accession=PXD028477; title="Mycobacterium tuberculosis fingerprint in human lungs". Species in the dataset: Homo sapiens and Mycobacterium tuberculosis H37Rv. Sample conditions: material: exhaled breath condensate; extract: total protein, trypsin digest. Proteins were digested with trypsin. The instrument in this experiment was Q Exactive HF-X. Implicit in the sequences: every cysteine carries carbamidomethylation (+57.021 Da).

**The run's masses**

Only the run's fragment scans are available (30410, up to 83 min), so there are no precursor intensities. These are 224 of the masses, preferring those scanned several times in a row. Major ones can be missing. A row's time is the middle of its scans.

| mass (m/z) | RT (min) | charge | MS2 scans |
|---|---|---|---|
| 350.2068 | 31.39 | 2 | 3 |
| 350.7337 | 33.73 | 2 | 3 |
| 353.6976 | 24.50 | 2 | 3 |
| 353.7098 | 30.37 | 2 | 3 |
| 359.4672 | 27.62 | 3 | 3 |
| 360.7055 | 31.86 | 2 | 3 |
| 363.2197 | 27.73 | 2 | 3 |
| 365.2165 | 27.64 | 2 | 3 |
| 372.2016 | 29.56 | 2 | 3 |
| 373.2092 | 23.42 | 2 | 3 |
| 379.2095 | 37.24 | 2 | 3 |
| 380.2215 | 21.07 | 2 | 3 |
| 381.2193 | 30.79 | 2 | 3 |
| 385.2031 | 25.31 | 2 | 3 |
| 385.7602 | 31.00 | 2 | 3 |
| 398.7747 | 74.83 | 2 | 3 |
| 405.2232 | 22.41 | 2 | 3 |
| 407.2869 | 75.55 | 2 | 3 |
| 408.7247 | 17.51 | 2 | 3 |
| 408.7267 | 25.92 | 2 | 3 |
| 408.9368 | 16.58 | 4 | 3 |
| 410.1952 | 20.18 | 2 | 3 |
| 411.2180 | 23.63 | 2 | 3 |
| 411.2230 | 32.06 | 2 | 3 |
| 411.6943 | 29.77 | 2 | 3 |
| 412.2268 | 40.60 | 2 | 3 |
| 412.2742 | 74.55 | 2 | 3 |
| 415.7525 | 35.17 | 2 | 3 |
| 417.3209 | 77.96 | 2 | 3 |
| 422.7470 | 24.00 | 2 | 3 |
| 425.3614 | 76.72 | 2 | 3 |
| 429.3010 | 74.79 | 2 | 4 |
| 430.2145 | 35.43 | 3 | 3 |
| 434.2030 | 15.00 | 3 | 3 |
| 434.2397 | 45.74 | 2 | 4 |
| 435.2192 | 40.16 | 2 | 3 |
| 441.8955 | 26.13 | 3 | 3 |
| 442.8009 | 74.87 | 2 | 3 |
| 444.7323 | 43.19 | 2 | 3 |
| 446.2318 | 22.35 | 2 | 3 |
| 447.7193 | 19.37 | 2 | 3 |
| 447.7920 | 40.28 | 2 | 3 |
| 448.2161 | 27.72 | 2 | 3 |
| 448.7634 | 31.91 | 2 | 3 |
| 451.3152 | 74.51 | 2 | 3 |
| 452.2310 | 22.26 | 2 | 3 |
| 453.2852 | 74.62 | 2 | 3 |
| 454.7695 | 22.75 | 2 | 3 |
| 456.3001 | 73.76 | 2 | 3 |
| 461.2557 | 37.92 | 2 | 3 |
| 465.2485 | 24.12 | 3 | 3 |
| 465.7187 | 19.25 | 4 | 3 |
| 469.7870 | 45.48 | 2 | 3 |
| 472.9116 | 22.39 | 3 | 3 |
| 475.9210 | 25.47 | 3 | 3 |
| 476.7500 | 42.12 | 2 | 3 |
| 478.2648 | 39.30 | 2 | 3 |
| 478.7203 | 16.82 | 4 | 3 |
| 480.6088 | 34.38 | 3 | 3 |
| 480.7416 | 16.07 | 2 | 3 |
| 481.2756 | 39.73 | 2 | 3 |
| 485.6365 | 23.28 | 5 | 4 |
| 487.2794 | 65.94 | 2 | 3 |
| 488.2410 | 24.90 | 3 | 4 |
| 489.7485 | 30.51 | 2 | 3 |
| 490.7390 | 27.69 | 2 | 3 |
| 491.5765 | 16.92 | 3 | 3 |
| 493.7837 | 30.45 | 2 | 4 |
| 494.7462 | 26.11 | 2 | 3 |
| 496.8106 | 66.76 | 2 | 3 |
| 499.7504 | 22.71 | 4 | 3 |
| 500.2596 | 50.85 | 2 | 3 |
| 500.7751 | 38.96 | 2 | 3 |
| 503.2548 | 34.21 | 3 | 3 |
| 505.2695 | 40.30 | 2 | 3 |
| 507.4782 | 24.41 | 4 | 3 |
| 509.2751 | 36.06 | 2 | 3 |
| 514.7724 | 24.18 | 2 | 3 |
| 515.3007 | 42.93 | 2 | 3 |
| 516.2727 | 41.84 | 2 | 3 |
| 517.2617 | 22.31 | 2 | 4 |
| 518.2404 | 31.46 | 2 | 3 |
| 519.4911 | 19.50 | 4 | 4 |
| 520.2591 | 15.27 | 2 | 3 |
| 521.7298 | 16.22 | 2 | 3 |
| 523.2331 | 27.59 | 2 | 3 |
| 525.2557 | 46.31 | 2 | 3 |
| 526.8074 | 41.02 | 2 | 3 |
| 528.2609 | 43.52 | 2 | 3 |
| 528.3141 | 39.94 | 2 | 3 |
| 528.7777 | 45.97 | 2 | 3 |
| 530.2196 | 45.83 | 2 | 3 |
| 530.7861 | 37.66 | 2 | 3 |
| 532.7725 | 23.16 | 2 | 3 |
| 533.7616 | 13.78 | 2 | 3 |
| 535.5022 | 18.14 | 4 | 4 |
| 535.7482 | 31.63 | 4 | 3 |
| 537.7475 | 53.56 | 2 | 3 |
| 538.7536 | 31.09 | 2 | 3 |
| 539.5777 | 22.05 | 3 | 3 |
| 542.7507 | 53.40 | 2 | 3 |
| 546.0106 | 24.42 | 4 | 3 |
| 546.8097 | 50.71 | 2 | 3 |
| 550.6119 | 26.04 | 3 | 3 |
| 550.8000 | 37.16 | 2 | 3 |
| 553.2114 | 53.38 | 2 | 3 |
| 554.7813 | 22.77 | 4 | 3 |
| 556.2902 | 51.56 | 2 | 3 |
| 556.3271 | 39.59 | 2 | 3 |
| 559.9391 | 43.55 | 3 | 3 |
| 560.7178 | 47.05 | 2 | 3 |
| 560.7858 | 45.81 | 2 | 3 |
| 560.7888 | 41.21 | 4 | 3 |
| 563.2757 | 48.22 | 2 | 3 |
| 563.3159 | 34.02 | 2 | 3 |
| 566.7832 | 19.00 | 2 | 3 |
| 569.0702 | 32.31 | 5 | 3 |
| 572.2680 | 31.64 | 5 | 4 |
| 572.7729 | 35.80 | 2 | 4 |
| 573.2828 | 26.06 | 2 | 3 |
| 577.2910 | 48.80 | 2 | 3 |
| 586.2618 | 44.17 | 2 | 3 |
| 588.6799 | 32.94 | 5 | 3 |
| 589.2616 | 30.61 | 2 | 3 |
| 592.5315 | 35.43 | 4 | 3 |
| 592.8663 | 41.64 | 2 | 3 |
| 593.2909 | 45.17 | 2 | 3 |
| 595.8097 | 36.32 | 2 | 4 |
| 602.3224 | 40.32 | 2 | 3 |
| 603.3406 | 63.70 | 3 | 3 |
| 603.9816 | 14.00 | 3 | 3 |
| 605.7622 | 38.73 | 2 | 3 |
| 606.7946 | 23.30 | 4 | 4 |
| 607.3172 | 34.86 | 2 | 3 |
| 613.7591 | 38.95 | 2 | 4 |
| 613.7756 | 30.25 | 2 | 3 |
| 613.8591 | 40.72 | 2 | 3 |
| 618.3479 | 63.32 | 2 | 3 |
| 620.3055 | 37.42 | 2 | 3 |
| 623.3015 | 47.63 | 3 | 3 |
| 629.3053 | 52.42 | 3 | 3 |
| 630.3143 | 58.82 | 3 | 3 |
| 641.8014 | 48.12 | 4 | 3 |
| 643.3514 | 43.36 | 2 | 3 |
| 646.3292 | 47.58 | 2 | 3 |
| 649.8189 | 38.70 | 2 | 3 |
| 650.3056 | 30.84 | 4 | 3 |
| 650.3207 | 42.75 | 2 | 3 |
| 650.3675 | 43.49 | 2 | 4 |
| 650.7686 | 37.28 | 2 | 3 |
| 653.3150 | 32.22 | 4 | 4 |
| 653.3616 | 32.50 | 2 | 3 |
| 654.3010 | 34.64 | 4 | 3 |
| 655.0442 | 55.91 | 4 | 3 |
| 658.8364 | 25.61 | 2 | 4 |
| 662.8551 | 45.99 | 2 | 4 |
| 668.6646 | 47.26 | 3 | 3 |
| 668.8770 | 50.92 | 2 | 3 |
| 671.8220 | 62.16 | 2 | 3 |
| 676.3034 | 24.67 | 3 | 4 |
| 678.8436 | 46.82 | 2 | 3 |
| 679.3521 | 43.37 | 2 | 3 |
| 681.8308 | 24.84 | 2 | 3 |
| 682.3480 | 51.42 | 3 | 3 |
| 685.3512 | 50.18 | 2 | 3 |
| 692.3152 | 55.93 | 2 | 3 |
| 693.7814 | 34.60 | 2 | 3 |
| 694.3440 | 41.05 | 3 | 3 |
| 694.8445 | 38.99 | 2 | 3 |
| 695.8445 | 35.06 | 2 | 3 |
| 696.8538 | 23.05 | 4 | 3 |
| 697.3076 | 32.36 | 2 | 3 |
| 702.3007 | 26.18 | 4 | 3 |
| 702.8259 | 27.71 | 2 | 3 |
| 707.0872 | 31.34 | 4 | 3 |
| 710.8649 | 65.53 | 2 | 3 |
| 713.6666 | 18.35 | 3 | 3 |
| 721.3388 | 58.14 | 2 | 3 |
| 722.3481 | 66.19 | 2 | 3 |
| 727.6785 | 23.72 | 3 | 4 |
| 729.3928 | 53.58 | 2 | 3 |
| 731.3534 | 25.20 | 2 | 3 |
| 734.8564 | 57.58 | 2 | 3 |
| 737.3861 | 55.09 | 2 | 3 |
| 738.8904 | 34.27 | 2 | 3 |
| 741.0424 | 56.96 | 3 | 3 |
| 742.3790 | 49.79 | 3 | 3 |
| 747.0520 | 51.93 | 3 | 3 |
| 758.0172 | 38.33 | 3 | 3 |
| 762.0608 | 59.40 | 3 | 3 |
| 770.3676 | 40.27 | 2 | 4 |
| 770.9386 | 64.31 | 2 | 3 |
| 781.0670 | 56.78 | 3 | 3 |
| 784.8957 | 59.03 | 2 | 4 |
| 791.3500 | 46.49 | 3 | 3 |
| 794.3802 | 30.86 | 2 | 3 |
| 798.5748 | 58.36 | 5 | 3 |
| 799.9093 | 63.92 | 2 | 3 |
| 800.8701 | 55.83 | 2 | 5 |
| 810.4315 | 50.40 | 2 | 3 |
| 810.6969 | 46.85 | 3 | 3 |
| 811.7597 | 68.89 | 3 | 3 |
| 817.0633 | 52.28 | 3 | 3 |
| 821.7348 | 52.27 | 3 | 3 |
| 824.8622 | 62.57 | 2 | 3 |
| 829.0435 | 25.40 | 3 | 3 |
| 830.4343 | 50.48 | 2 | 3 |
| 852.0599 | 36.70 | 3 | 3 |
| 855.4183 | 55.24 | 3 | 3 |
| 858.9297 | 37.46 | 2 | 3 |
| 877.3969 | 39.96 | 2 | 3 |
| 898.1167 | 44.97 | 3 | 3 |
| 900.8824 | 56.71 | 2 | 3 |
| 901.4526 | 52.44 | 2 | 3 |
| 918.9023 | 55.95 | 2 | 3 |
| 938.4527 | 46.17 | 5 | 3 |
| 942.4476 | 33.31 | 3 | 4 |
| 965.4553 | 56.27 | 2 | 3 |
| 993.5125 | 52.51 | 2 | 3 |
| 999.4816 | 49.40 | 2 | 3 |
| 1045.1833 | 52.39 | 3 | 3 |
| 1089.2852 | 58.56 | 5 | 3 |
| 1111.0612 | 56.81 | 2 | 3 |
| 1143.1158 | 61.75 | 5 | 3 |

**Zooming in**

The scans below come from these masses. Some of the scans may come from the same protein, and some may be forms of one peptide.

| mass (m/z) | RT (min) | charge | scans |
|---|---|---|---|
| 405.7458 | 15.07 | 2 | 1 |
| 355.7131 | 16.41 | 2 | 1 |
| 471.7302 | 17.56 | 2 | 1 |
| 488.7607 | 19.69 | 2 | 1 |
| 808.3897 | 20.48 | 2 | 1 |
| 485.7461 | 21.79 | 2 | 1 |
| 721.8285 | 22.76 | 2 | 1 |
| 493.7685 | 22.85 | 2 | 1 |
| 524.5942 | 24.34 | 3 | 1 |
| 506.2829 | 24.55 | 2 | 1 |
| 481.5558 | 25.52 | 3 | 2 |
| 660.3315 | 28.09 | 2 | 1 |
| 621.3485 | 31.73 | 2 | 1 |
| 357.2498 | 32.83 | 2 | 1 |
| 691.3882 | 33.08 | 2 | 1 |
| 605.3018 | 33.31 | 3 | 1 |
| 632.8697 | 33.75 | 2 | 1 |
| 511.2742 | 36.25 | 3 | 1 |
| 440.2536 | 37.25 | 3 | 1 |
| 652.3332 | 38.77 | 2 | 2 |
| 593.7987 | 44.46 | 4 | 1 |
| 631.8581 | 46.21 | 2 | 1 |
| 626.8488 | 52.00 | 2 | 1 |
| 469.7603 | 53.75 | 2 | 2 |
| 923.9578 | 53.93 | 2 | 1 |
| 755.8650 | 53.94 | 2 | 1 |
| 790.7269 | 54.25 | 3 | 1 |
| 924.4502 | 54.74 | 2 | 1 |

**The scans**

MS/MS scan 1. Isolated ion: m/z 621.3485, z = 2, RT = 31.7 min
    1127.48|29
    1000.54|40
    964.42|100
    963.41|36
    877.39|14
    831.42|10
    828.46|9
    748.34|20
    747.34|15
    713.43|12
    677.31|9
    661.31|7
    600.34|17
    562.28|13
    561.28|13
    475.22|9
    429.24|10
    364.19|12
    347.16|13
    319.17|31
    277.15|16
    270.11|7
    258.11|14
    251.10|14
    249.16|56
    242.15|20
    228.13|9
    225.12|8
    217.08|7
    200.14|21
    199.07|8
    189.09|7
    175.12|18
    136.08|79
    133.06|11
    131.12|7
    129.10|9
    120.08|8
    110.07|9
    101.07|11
Peaks accounted for: 1000.54: y10 | 242.15: b2 | 175.12: y1 | 600.34: y6 | 713.43: y7 | 101.07: imm(Q) | 429.24: y4-NH3 | 828.46: y8 | 225.12: b2-NH3
Matches:
#1 IQTADLGPVATR: 90%
From: Possible bifunctional enzyme: 2-hydroxyhepta-2,4-diene-1,7-dioate isomerase (HHDD isomerase) + cyclase/dehydrase (Rv0939, O86346)
Apparently also in the isolation window: IYSEADEAWR, 2+, precursor 620.29. Ions: 277.15: b2 | 364.19: b3 | 561.28: y4 | 747.34: y6 | 963.41: y8

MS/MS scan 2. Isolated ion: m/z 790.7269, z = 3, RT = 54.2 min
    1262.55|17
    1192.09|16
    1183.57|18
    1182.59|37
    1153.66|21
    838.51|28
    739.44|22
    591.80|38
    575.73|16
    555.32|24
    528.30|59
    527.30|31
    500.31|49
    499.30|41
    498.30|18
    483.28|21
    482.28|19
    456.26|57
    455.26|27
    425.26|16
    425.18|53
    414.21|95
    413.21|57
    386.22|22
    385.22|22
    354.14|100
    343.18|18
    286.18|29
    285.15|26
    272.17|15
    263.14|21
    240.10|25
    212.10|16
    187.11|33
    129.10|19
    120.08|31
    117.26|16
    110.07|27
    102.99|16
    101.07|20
Peaks accounted for: 354.14: b3-NH3 | 425.18: b4-NH3 | 120.08: imm(F) | 838.51: y8 | 110.07: imm(H) | 240.10: b2-NH3 | 555.32: y5 | 739.44: y7 | 1153.66: y11 | 101.07: a1 | 129.10: y1-H2O
Matches:
#1 QQNAQ[Ammonia-loss]GGFSSTQDTVVALHALSK: 15%
#2 QQNAQGGFSSTQ[Ammonia-loss]DTVVALHALSK: 15%
#3 QQN[Ammonia-loss]AQGGFSSTQDTVVALHALSK: 5%
From: Alpha-2-macroglobulin (A2M, P01023, Homo sapiens), if the peptide is right

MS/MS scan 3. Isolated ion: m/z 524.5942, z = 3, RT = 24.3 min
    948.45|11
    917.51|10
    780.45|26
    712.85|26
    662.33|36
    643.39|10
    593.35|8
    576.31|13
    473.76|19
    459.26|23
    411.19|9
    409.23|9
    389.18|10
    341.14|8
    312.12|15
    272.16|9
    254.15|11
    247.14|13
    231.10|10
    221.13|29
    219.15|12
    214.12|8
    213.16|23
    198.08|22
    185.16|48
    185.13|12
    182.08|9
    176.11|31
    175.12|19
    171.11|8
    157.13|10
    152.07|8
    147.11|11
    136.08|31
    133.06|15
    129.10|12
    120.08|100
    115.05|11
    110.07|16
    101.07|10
Peaks accounted for: 120.08: imm(F) | 662.33: y11++ | 136.08: imm(Y) | 221.13: a2 | 712.85: y12++ | 780.45: y6 | 459.26: y7++ | 175.12: y1 | 110.07: imm(H) | 576.31: y9++ | 917.51: y7 | 643.39: y5 | 101.07: imm(Q)
Matches:
#1 FTGDYAHHNLLQR: 99%
From: Cytochrome bc1 complex cytochrome b subunit (qcrB, P9WP37)

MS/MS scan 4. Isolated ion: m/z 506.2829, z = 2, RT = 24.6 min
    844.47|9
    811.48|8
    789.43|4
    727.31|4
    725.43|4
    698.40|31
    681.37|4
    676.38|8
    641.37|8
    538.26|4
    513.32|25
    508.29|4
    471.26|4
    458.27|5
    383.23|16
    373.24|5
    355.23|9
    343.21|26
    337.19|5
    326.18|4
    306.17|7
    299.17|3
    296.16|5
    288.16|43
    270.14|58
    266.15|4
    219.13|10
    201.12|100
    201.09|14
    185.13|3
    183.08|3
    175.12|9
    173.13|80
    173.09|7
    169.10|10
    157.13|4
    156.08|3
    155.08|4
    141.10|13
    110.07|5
Peaks accounted for: 698.40: y7 | 343.21: y3 | 513.32: y5 | 201.09: b2 | 175.12: y1 | 811.48: y8 | 641.37: y6 | 173.09: a2 | 296.16: b3-H2O | 681.37: y7-NH3 | 538.26: b6-H2O | 326.18: y3-NH3 | 183.08: b2-H2O | 299.17: int. LGQ
Matches:
#1 EALGQGIPAR: 99%
From: 5-methyltetrahydropteroyltriglutamate--homocysteine methyltransferase (metE, P9WK07)

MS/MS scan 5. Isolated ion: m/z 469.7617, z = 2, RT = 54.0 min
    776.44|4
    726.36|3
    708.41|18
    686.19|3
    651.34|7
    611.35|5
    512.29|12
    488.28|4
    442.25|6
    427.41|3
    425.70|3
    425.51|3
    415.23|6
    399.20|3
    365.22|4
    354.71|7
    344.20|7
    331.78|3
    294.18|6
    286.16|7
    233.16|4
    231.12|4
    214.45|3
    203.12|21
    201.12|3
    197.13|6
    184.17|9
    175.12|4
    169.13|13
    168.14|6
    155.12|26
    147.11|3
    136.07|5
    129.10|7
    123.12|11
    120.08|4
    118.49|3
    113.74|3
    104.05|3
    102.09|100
Peaks accounted for: 203.12: a2 | 708.41: y6 | 512.29: y4 | 129.10: y1-H2O | 354.71: y6++ | 344.20: int. PVF | 294.18: y2 | 415.23: int. PVFA | 611.35: y5 | 365.22: y3 | 231.12: b2 | 120.08: imm(F) | 104.05: imm(M) | 147.11: y1
Matches:
#1 VMPVFAFK: 99%
From: Cytochrome bc1 complex cytochrome b subunit (qcrB, P9WP37)

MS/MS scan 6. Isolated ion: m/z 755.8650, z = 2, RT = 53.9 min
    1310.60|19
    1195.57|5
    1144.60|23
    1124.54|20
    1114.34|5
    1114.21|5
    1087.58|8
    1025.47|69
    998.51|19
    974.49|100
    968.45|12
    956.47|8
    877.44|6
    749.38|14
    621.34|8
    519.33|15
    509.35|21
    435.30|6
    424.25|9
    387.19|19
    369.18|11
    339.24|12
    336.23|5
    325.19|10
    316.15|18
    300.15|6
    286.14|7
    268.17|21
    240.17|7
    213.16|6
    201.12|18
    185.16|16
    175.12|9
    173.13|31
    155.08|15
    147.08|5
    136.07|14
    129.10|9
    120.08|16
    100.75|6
Peaks accounted for: 1025.47: y9 | 173.13: a2 | 1124.54: y10 | 387.19: b4 | 1310.60: y12 | 316.15: b3 | 201.12: b2 | 120.08: imm(F) | 968.45: y8 | 369.18: b4-H2O | 175.12: y1 | 621.34: y5 | 286.14: int. VDA | 1195.57: y11
Matches:
#1 TVDAVGTMDEVFAR: 99%
From: Adenylate kinase (adk, P9WKF5)

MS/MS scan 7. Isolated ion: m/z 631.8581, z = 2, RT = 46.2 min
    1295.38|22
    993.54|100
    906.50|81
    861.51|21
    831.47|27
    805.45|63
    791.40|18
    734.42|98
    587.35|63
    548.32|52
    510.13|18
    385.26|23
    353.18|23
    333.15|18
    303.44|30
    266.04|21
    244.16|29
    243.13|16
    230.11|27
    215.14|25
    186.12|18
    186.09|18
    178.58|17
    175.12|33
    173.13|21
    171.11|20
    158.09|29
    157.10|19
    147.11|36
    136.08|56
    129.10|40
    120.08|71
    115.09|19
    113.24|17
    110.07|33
Peaks accounted for: 993.54: y9 | 734.42: y6 | 906.50: y8 | 805.45: y7 | 136.08: imm(Y) | 548.32: y4 | 129.10: a2 | 175.12: y1 | 158.09: y1-NH3 | 385.26: y3 | 171.11: int. GL | 157.10: b2
Matches:
#1 VGLSTASVYPLR: 99%
From: Uncharacterized protein Rv0498 (Rv0498, P9WKU1)

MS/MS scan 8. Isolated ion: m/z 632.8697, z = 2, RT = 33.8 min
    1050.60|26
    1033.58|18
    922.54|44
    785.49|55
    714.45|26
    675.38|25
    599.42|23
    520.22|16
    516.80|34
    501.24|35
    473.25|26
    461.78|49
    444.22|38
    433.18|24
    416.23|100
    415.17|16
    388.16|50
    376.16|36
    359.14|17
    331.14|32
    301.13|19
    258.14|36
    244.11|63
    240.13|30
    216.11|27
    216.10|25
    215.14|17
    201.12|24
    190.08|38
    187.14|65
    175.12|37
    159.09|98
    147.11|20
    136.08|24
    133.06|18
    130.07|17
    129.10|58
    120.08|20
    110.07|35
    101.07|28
Peaks accounted for: 187.14: a2 | 785.49: y7 | 461.78: y8++ | 922.54: y8 | 175.12: y1 | 110.07: imm(H) | 516.80: y9-H2O++ | 101.07: imm(Q) | 714.45: y6 | 1050.60: y9 | 599.42: y5 | 1033.58: y9-NH3 | 215.14: b2
Matches:
#1 TIQHADLLVVR: 99%
From: Large ribosomal subunit protein bL25 (rplY, P9WHB5)

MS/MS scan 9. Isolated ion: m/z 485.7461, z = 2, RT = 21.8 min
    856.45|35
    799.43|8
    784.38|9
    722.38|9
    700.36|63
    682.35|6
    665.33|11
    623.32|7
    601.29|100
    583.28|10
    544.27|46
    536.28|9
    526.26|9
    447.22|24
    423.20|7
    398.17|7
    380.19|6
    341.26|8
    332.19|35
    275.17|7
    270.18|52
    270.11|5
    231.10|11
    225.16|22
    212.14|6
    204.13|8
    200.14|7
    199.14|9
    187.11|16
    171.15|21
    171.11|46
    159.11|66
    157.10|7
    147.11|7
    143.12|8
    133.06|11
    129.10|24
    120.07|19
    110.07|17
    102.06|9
Peaks accounted for: 159.11: a2 | 120.07: y1 | 110.07: imm(H) | 187.11: b2 | 231.10: y2-H2O | 102.06: y1-H2O | 784.38: y7 | 722.38: b7 | 423.20: int. EHGV | 623.32: b6 | 380.19: int. LEH
Matches:
#1 SVLEHGVET: 60%
From: Cytochrome bc1 complex cytochrome b subunit (qcrB, P9WP37), if the peptide is right

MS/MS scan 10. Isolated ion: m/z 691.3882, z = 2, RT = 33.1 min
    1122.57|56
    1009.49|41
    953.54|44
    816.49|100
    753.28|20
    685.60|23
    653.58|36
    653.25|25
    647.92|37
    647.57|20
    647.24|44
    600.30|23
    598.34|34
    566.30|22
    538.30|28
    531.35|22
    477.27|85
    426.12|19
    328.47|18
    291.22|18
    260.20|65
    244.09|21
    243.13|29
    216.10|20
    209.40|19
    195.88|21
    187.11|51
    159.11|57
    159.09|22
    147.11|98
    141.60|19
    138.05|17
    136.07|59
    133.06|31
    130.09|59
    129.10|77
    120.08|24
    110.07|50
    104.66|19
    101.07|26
Peaks accounted for: 816.49: y8 | 147.11: y1 | 477.27: y9++ | 129.10: y1-H2O | 260.20: y2 | 130.09: y1-NH3 | 159.11: a2 | 1122.57: b11 | 187.11: b2 | 110.07: imm(H) | 953.54: y9 | 1009.49: b10 | 598.34: y11++ | 243.13: int. LE | 531.35: y5 | 566.30: b5
Matches:
#1 SVLEHGVETGIIK: 99%
From: Cytochrome bc1 complex cytochrome b subunit (qcrB, P9WP37)

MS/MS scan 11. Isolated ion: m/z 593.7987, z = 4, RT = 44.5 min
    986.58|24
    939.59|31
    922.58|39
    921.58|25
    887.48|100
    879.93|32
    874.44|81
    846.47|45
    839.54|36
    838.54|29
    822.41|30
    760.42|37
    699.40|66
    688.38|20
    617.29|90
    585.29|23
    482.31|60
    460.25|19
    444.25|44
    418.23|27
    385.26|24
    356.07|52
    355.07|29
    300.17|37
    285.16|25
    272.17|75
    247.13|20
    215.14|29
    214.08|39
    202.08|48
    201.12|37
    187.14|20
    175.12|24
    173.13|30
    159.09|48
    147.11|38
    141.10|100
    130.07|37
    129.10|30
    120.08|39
Peaks accounted for: no ion series assigned
Matches: unknown

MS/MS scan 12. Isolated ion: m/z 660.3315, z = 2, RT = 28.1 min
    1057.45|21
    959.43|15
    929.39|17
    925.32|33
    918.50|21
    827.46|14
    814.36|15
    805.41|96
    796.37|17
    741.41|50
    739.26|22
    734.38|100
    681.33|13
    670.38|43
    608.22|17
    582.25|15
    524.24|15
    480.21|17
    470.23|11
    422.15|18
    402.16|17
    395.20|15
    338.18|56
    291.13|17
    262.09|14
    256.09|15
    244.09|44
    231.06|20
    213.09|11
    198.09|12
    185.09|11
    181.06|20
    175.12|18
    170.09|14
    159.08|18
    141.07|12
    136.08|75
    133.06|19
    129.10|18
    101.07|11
Peaks accounted for: 734.38: y6 | 805.41: y7 | 741.41: y7-CH4SO | 670.38: y6-CH4SO | 918.50: y8 | 159.08: b2 | 129.10: y1-H2O | 402.16: b4 | 256.09: b3-H2O | 395.20: y3 | 524.24: y4 | 141.07: b2-H2O | 101.07: imm(Q)
Matches:
#1 GTDQIAPLEM[Oxidation]TK: 99%
From: 5-methyltetrahydropteroyltriglutamate--homocysteine methyltransferase (metE, P9WK07)

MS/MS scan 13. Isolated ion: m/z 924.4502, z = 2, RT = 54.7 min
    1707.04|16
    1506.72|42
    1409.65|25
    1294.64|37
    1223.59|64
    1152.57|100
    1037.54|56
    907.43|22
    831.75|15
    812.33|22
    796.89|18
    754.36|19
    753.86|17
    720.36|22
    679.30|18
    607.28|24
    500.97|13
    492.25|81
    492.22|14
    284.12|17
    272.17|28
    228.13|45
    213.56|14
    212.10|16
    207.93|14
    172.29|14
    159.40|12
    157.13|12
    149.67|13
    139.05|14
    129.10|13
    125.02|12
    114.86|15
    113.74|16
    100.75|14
Peaks accounted for: 1152.57: y10 | 492.25: y4 | 1223.59: y11 | 1037.54: y9 | 228.13: b2 | 1506.72: y14 | 1294.64: y12 | 272.17: y2 | 1409.65: y13 | 607.28: y5 | 720.36: y6 | 754.36: y14++ isotope | 679.30: b7-NH3 | 753.86: y14++ | 284.12: int. PDA | 212.10: int. NP
Matches:
#1 LNNPDAAN[Deamidated]GFILDGYPR: 99%
From: Adenylate kinase (adk, P9WKF5)

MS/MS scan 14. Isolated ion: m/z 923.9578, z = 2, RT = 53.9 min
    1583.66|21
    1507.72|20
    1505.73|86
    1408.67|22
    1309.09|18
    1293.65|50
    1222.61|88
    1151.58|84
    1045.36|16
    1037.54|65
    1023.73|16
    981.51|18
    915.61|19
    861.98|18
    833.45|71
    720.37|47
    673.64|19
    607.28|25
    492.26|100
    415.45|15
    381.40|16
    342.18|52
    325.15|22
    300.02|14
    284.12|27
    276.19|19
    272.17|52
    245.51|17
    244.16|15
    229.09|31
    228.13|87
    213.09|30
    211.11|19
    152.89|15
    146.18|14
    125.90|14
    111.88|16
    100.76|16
Against scan 13, this peptide measures about 0.98 Da lighter. The peaks in common include that scan's b2, y2, y4, y5, y6 and y9. Shifted by that mass: that scan's y10 to 1151.58, y11 to 1222.61, y12 to 1293.65, y13 to 1408.67, y14 to 1505.73.
Peaks accounted for: 492.26: y4 | 1222.61: y11 | 228.13: b2 | 1505.73: y14 | 1151.58: y10 | 833.45: y7 | 1037.54: y9 | 342.18: b3 | 272.17: y2 | 1293.65: y12 | 720.37: y6 | 229.09: int. NN | 213.09: int. PD | 284.12: int. PDA | 607.28: y5 | 325.15: b3-NH3 | 1408.67: y13 | 211.11: b2-NH3
Matches:
#1 LNNPDAANGFILDGYPR: 99%
From: Adenylate kinase (adk, P9WKF5)

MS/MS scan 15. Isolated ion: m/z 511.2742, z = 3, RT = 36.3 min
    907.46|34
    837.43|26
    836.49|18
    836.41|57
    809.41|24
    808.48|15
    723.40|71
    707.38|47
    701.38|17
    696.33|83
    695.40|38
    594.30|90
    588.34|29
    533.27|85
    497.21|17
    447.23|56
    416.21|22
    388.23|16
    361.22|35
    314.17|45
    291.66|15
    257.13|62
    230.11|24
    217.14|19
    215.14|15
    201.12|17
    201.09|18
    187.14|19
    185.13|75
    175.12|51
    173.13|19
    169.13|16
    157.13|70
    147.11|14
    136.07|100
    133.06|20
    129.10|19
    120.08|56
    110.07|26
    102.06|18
Peaks accounted for: 136.07: imm(Y) | 533.27: y5 | 696.33: y6 | 723.40: b6 | 257.13: b4++ | 175.12: y1 | 695.40: a6 | 361.22: y3 | 809.41: y7 | 230.11: y4-NH3++ | 416.21: b3
Matches:
#1 CVRPPILYGDVSR: 99%
From: 5-methyltetrahydropteroyltriglutamate--homocysteine methyltransferase (metE, P9WK07)

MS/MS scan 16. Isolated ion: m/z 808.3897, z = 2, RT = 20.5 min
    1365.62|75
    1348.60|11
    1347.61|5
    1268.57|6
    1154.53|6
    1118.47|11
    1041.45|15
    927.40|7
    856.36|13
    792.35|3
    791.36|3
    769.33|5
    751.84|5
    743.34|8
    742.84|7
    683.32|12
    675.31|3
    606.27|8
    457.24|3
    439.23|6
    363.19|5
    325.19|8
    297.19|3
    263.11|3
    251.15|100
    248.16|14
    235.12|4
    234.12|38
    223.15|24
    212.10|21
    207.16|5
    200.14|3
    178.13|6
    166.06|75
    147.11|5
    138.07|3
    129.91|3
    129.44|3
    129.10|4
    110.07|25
Peaks accounted for: 251.15: b2 | 1365.62: y12 | 110.07: imm(H) | 223.15: a2 | 212.10: int. PN | 1041.45: y9 | 248.16: y2 | 856.36: y7 | 683.32: y12++ | 1348.60: y12-NH3 | 606.27: y5 | 743.34: y13-NH3++ | 325.19: int. PNI | 927.40: y8 | 742.84: y13-H2O++ | 1154.53: y10 | 439.23: int. PNIN | 1268.57: y11 | 769.33: y6 | 1347.61: y12-H2O | 147.11: y1 | 363.19: y3 | 751.84: y13++ | 235.12: int. HP | 129.10: y1-H2O
Matches:
#1 IHPNINASYNEDTK: 99%
From: Dihydrolipoyllysine-residue acetyltransferase component of pyruvate dehydrogenase complex (dlaT, P9WIS7)

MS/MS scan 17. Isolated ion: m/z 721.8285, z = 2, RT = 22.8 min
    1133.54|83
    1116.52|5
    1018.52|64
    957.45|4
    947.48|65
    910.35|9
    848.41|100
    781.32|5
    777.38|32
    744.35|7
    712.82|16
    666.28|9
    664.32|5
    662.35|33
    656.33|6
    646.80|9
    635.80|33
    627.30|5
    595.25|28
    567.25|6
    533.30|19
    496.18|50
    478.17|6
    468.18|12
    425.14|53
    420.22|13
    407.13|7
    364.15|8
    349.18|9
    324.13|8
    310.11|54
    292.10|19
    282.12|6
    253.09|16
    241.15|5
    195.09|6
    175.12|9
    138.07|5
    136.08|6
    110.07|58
Peaks accounted for: 848.41: y8 | 1133.54: y11 | 947.48: y9 | 1018.52: y10 | 110.07: imm(H) | 310.11: b3 | 425.14: b4 | 496.18: b5 | 635.80: y12++ | 662.35: y6 | 777.38: y7 | 595.25: b6 | 292.10: b3-H2O | 533.30: y5 | 712.82: p-H2O++ | 253.09: int. HD | 420.22: y4 | 468.18: a5 | 666.28: b7 | 349.18: y3 | 910.35: b9 | 175.12: y1 | 324.13: int. HDA | 407.13: b4-H2O | 282.12: a3 | 195.09: int. GH | 478.17: b5-H2O | 567.25: a6 | 781.32: b8 | 664.32: y13++ | 1116.52: y11-NH3
Matches:
#1 DGHDAVADEIASSR: 99%
From: 5-methyltetrahydropteroyltriglutamate--homocysteine methyltransferase (metE, P9WK07)

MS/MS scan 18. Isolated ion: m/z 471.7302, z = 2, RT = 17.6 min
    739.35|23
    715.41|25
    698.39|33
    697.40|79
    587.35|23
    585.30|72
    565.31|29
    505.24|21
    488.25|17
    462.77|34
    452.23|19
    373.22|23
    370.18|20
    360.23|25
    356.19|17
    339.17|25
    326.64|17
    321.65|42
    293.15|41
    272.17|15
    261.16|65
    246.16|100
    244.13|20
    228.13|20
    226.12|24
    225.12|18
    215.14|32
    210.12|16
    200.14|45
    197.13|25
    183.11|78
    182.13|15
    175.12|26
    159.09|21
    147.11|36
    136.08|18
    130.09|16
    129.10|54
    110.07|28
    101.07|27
Peaks accounted for: 585.30: y5 | 293.15: y5++ | 215.14: a2 | 175.12: y1 | 373.22: y3 | 225.12: b2-H2O | 356.19: y3-NH3 | 488.25: y4 | 272.17: y2
Matches:
#1 ELDPDTPR: 99%
From: Possible bifunctional enzyme: 2-hydroxyhepta-2,4-diene-1,7-dioate isomerase (HHDD isomerase) + cyclase/dehydrase (Rv0939, O86346)

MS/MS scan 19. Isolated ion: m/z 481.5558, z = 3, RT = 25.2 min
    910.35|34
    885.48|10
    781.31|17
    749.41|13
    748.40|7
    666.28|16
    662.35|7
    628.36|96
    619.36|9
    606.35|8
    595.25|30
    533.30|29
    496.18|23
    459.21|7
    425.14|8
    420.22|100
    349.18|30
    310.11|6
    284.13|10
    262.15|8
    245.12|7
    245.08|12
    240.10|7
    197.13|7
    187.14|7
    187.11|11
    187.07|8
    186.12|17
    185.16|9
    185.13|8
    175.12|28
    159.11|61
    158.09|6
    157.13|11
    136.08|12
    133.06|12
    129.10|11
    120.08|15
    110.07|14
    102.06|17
The same neutral mass as scan 17, at another charge, but 2 min later. Recurring here: that scan's b7, b8, b9, y1, y3, y4, y5 and y6.
Peaks accounted for: 420.22: y4 | 910.35: b9 | 595.25: b6 | 349.18: y3 | 533.30: y5 | 175.12: y1 | 496.18: b5 | 102.06: imm(E) | 781.31: b8 | 666.28: b7 | 110.07: imm(H) | 245.08: int. DE | 157.13: int. IA-CO | 185.13: int. IA | 262.15: y2 | 187.07: int. DA | 425.14: b4 | 245.12: y2-NH3 | 662.35: y6 | 158.09: y1-NH3 | 310.11: b3
Matches:
#1 DGHDAVADEIASSR: 99%
From: 5-methyltetrahydropteroyltriglutamate--homocysteine methyltransferase (metE, P9WK07)

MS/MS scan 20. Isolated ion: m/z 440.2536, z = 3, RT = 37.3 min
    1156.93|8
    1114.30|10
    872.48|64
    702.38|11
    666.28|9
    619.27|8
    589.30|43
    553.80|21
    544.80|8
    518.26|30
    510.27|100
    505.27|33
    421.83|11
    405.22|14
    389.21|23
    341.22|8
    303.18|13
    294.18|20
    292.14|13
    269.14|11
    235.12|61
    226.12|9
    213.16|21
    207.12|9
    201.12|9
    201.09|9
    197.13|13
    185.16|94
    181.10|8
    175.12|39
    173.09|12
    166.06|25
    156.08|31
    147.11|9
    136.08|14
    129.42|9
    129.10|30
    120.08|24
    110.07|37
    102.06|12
Peaks accounted for: 185.16: a2 | 872.48: y8 | 235.12: int. PH | 589.30: y5 | 175.12: y1 | 110.07: imm(H) | 505.27: y9++ | 518.26: y4 | 389.21: y3 | 553.80: y10++ | 213.16: b2 | 405.22: int. IPHG | 292.14: int. PHG | 102.06: imm(E) | 173.09: int. AE-CO | 702.38: y6 | 201.09: int. AE | 207.12: int. PH-CO | 544.80: y10-H2O++
Matches:
#1 VIPHGLIAEVDR: 99%
From: Phosphoribosylformylglycinamidine cyclo-ligase (purM, I6Y4V6)

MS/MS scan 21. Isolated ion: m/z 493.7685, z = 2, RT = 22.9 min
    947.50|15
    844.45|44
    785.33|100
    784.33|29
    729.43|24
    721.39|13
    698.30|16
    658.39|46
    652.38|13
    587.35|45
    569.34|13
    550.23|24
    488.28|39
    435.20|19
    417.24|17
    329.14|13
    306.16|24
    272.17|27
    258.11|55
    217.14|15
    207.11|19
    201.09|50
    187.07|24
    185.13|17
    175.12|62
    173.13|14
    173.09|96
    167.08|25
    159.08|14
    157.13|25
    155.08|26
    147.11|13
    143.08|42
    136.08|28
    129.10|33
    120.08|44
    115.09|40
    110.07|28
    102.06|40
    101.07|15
Peaks accounted for: 175.12: y1 | 258.11: b3 | 658.39: y6 | 587.35: y5 | 844.45: y8 | 143.08: b2 | 115.09: a2 | 102.06: imm(E) | 488.28: y4 | 729.43: y7 | 417.24: y3 | 569.34: y5-H2O | 329.14: b4
Matches:
#1 AADAAVALER: 99%
From: Uncharacterized protein Rv1360 (Rv1360, P9WM03)

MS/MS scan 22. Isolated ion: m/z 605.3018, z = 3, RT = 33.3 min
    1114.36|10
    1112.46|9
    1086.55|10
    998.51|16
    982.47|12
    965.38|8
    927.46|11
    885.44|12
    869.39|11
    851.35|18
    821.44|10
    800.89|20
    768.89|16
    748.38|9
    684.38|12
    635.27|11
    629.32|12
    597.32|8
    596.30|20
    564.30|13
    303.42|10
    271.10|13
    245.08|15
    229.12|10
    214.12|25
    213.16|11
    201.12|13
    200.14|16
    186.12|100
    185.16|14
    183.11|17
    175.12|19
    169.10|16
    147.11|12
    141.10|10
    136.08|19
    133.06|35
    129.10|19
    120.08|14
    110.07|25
Peaks accounted for: 186.12: a2 | 110.07: imm(H) | 214.12: b2 | 800.89: y15++ | 175.12: y1 | 768.89: y15-CH4SO++ | 998.51: y9 | 885.44: y8 | 684.38: y7-CH4SO | 629.32: y12++ | 821.44: y8-CH4SO | 748.38: y7 | 597.32: y12-CH4SO++
Matches:
#1 NVDEVTASLHNM[Oxidation]VAAAR: 90%
From: 5-methyltetrahydropteroyltriglutamate--homocysteine methyltransferase (metE, P9WK07)

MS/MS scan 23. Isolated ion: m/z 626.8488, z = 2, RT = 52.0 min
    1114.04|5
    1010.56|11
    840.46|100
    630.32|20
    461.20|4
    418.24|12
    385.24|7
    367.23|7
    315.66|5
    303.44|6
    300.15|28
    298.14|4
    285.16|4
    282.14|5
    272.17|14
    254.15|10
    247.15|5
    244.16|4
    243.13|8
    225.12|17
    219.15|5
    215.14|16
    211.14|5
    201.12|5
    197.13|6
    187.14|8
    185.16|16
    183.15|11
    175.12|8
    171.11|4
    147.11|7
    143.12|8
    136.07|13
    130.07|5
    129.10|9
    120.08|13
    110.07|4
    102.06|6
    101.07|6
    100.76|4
Peaks accounted for: 840.46: y8 | 300.15: b3 | 630.32: y6 | 225.12: b2-H2O | 215.14: a2 | 418.24: y4 | 183.15: int. LP-CO | 1010.56: y10 | 175.12: y1 | 243.13: b2 | 143.12: int. LG-CO | 102.06: a1 | 282.14: b3-H2O | 211.14: int. LP | 315.66: y6++ | 171.11: int. LG
Matches:
#1 ELGLPLPDAATR: 99%
From: Conserved ATPase (Rv0435c, P96281)

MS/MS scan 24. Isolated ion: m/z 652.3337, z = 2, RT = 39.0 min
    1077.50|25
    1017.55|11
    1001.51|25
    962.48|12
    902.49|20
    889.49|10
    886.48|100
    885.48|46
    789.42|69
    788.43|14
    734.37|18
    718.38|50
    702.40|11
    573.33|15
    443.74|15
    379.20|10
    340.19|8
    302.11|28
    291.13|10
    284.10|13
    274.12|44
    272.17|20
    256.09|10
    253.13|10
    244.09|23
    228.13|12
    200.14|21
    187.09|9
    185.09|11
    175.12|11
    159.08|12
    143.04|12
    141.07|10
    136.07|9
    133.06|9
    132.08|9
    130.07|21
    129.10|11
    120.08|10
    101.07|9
Relative to scan 12, this peptide measures about 16.00 Da lighter. Shared peaks include that scan's b2. Moved by the same mass: that scan's y3 to 379.20, y6 to 718.38, y7 to 789.42, y8 to 902.49.
Peaks accounted for: 789.42: y7 | 718.38: y6 | 885.48: y8-NH3 | 902.49: y8 | 159.08: b2 | 129.10: y1-H2O | 256.09: b3-H2O | 379.20: y3 | 141.07: b2-H2O | 101.07: imm(Q) | 340.19: int. PLE
Matches:
#1 GTDQIAPLEMTK: 90%
From: 5-methyltetrahydropteroyltriglutamate--homocysteine methyltransferase (metE, P9WK07)

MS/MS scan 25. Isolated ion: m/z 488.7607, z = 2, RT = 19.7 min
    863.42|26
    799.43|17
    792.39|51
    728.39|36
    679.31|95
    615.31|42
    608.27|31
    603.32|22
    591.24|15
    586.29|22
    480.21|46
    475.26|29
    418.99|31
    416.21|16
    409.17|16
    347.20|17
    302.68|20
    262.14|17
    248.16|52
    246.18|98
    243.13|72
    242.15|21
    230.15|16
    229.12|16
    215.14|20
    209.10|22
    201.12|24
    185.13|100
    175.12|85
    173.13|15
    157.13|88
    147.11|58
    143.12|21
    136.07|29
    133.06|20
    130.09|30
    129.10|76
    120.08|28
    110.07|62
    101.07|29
Peaks accounted for: 185.13: b2 | 679.31: y6 | 157.13: a2 | 129.10: y1-H2O | 147.11: y1 | 792.39: y7 | 480.21: y4 | 615.31: y6-CH4SO | 728.39: y7-CH4SO | 608.27: y5 | 130.09: y1-NH3 | 101.07: imm(Q) | 863.42: y8 | 799.43: y8-CH4SO | 262.14: y2 | 409.17: y3 | 416.21: y4-CH4SO | 591.24: y5-NH3
Matches:
#1 LAIAQAM[Oxidation]DK: 99%
From: Phosphoribosylformylglycinamidine cyclo-ligase (purM, I6Y4V6)

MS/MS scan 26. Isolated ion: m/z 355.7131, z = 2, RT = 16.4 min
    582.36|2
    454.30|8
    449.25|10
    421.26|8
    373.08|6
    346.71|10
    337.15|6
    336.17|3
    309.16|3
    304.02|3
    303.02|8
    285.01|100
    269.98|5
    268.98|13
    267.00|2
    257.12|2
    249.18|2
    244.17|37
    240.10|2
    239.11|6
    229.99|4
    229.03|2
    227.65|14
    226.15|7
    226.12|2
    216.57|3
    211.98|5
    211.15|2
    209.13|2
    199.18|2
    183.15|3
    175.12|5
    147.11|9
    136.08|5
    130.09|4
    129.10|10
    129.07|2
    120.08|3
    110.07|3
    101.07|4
Peaks accounted for: 244.17: y2 | 227.65: y4++ | 129.10: y1-H2O | 449.25: b5-H2O | 346.71: p-H2O++ | 147.11: y1 | 454.30: y4 | 226.15: y2-H2O | 337.15: b4-NH3 | 239.11: b3-H2O | 101.07: a1 | 130.09: y1-NH3 | 336.17: b4-H2O | 257.12: b3 | 226.12: int. GAP | 582.36: y6 | 240.10: b3-NH3
Matches:
#1 QGAPLPK: 95%
From: Cytochrome bc1 complex cytochrome b subunit (qcrB, P9WP37)

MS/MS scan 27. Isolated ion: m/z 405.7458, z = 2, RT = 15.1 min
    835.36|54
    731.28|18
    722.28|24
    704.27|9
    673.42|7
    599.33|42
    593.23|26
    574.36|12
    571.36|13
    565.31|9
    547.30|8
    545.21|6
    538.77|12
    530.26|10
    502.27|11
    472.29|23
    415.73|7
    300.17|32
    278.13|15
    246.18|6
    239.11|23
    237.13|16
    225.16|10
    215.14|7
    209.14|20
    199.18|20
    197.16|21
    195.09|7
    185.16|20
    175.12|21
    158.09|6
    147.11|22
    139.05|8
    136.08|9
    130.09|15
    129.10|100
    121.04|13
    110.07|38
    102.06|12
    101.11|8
Peaks accounted for: 129.10: y1-H2O | 110.07: imm(H) | 147.11: y1 | 209.14: a2 | 237.13: b2 | 130.09: y1-NH3 | 574.36: y6 | 565.31: b6 | 101.11: imm(K) | 547.30: b6-H2O | 215.14: y4-NH3++ | 673.42: y7 | 246.18: y2
Matches:
#1 HVAGSIVK: 98%
From: Ribonuclease P protein component (rnpA, P9WGZ3)

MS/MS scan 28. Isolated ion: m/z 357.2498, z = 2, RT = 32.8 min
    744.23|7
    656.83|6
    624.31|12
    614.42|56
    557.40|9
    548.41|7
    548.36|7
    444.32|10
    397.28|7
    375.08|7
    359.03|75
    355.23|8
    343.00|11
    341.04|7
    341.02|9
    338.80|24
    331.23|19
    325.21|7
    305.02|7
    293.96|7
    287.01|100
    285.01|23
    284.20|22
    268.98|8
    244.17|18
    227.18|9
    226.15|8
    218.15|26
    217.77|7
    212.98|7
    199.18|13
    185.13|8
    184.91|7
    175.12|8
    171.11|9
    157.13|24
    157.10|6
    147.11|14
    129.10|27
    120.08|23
Peaks accounted for: 614.42: y6 | 129.10: a2 | 218.15: y2 | 284.20: int. GLI | 331.23: y3 | 147.11: y1 | 444.32: y4 | 557.40: y5 | 397.28: int. GLII | 157.10: b2
Matches:
#1 VGLIIAK: 95%
From: Ribonuclease P protein component (rnpA, P9WGZ3)

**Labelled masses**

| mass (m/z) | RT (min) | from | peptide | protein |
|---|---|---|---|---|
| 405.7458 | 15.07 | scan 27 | HVAGSIVK | rnpA |
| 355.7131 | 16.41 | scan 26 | QGAPLPK | qcrB |
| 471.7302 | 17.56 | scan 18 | ELDPDTPR | Possible bifunctional enzyme: 2-hydroxyhepta-2,4-diene-1,7-dioate isomerase (HHDD isomerase) + cyclase/dehydrase (O86346) |
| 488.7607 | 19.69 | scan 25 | LAIAQAM[Oxidation]DK | purM |
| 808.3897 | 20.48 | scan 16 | IHPNINASYNEDTK | dlaT |
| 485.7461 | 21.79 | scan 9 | SVLEHGVET (uncertain) | qcrB, if the peptide is right |
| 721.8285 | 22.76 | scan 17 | DGHDAVADEIASSR | metE |
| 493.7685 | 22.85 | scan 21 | AADAAVALER | Rv1360 |
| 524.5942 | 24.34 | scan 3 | FTGDYAHHNLLQR | qcrB |
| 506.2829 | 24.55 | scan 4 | EALGQGIPAR | metE |
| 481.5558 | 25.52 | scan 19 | DGHDAVADEIASSR | metE |
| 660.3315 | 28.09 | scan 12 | GTDQIAPLEM[Oxidation]TK | metE |
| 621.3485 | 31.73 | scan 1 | IQTADLGPVATR | Possible bifunctional enzyme: 2-hydroxyhepta-2,4-diene-1,7-dioate isomerase (HHDD isomerase) + cyclase/dehydrase (O86346) |
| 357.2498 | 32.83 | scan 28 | VGLIIAK | rnpA |
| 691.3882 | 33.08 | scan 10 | SVLEHGVETGIIK | qcrB |
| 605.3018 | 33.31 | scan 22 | NVDEVTASLHNM[Oxidation]VAAAR | metE |
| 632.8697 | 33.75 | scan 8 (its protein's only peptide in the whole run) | TIQHADLLVVR | rplY (rests on one peptide) |
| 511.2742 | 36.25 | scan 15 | CVRPPILYGDVSR | metE |
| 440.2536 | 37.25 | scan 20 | VIPHGLIAEVDR | purM |
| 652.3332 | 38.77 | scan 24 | GTDQIAPLEMTK | metE |
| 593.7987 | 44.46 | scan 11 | not assigned | - |
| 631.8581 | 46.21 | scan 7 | VGLSTASVYPLR | Rv0498 |
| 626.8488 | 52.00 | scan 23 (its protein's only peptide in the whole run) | ELGLPLPDAATR | Conserved ATPase (P96281) (rests on one peptide) |
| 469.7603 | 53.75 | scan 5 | VMPVFAFK | qcrB |
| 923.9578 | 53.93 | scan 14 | LNNPDAANGFILDGYPR | adk |
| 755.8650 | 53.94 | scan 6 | TVDAVGTMDEVFAR | adk |
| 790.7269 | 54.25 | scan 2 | QQNAQ[Ammonia-loss]GGFSSTQDTVVALHALSK (only a guess) | A2M, if the peptide is right |
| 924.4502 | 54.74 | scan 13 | LNNPDAAN[Deamidated]GFILDGYPR | adk |

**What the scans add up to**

- Scans 1 and 18: 2 peptides of Possible bifunctional enzyme: 2-hydroxyhepta-2,4-diene-1,7-dioate isomerase (HHDD isomerase) + cyclase/dehydrase (Rv0939, O86346). These scans cover residues 442-453 and 618-625 of its 644 residues.
- Scans 3, 5, 10 and 26: 4 peptides of Cytochrome bc1 complex cytochrome b subunit (qcrB, P9WP37). These scans cover residues 258-265, 359-371, 444-456 and 485-491 of its 549 residues. Scan 9 may belong here too.
- Scans 4, 12, 15, 17, 19, 22 and 24: 5 peptides of 5-methyltetrahydropteroyltriglutamate--homocysteine methyltransferase (metE, P9WK07). These scans cover residues 107-118, 150-159, 369-382, 522-534 and 738-754 of its 759 residues.
- Scans 6, 13 and 14: 2 peptides of Adenylate kinase (adk, P9WKF5). These scans cover residues 72-88 and 161-174 of its 181 residues.
- Scans 20 and 25: 2 peptides of Phosphoribosylformylglycinamidine cyclo-ligase (purM, I6Y4V6). These scans cover residues 81-89 and 272-283 of its 364 residues.
- Scans 27 and 28: 2 peptides of Ribonuclease P protein component (rnpA, P9WGZ3). These scans cover residues 43-49 and 66-73 of its 116 residues.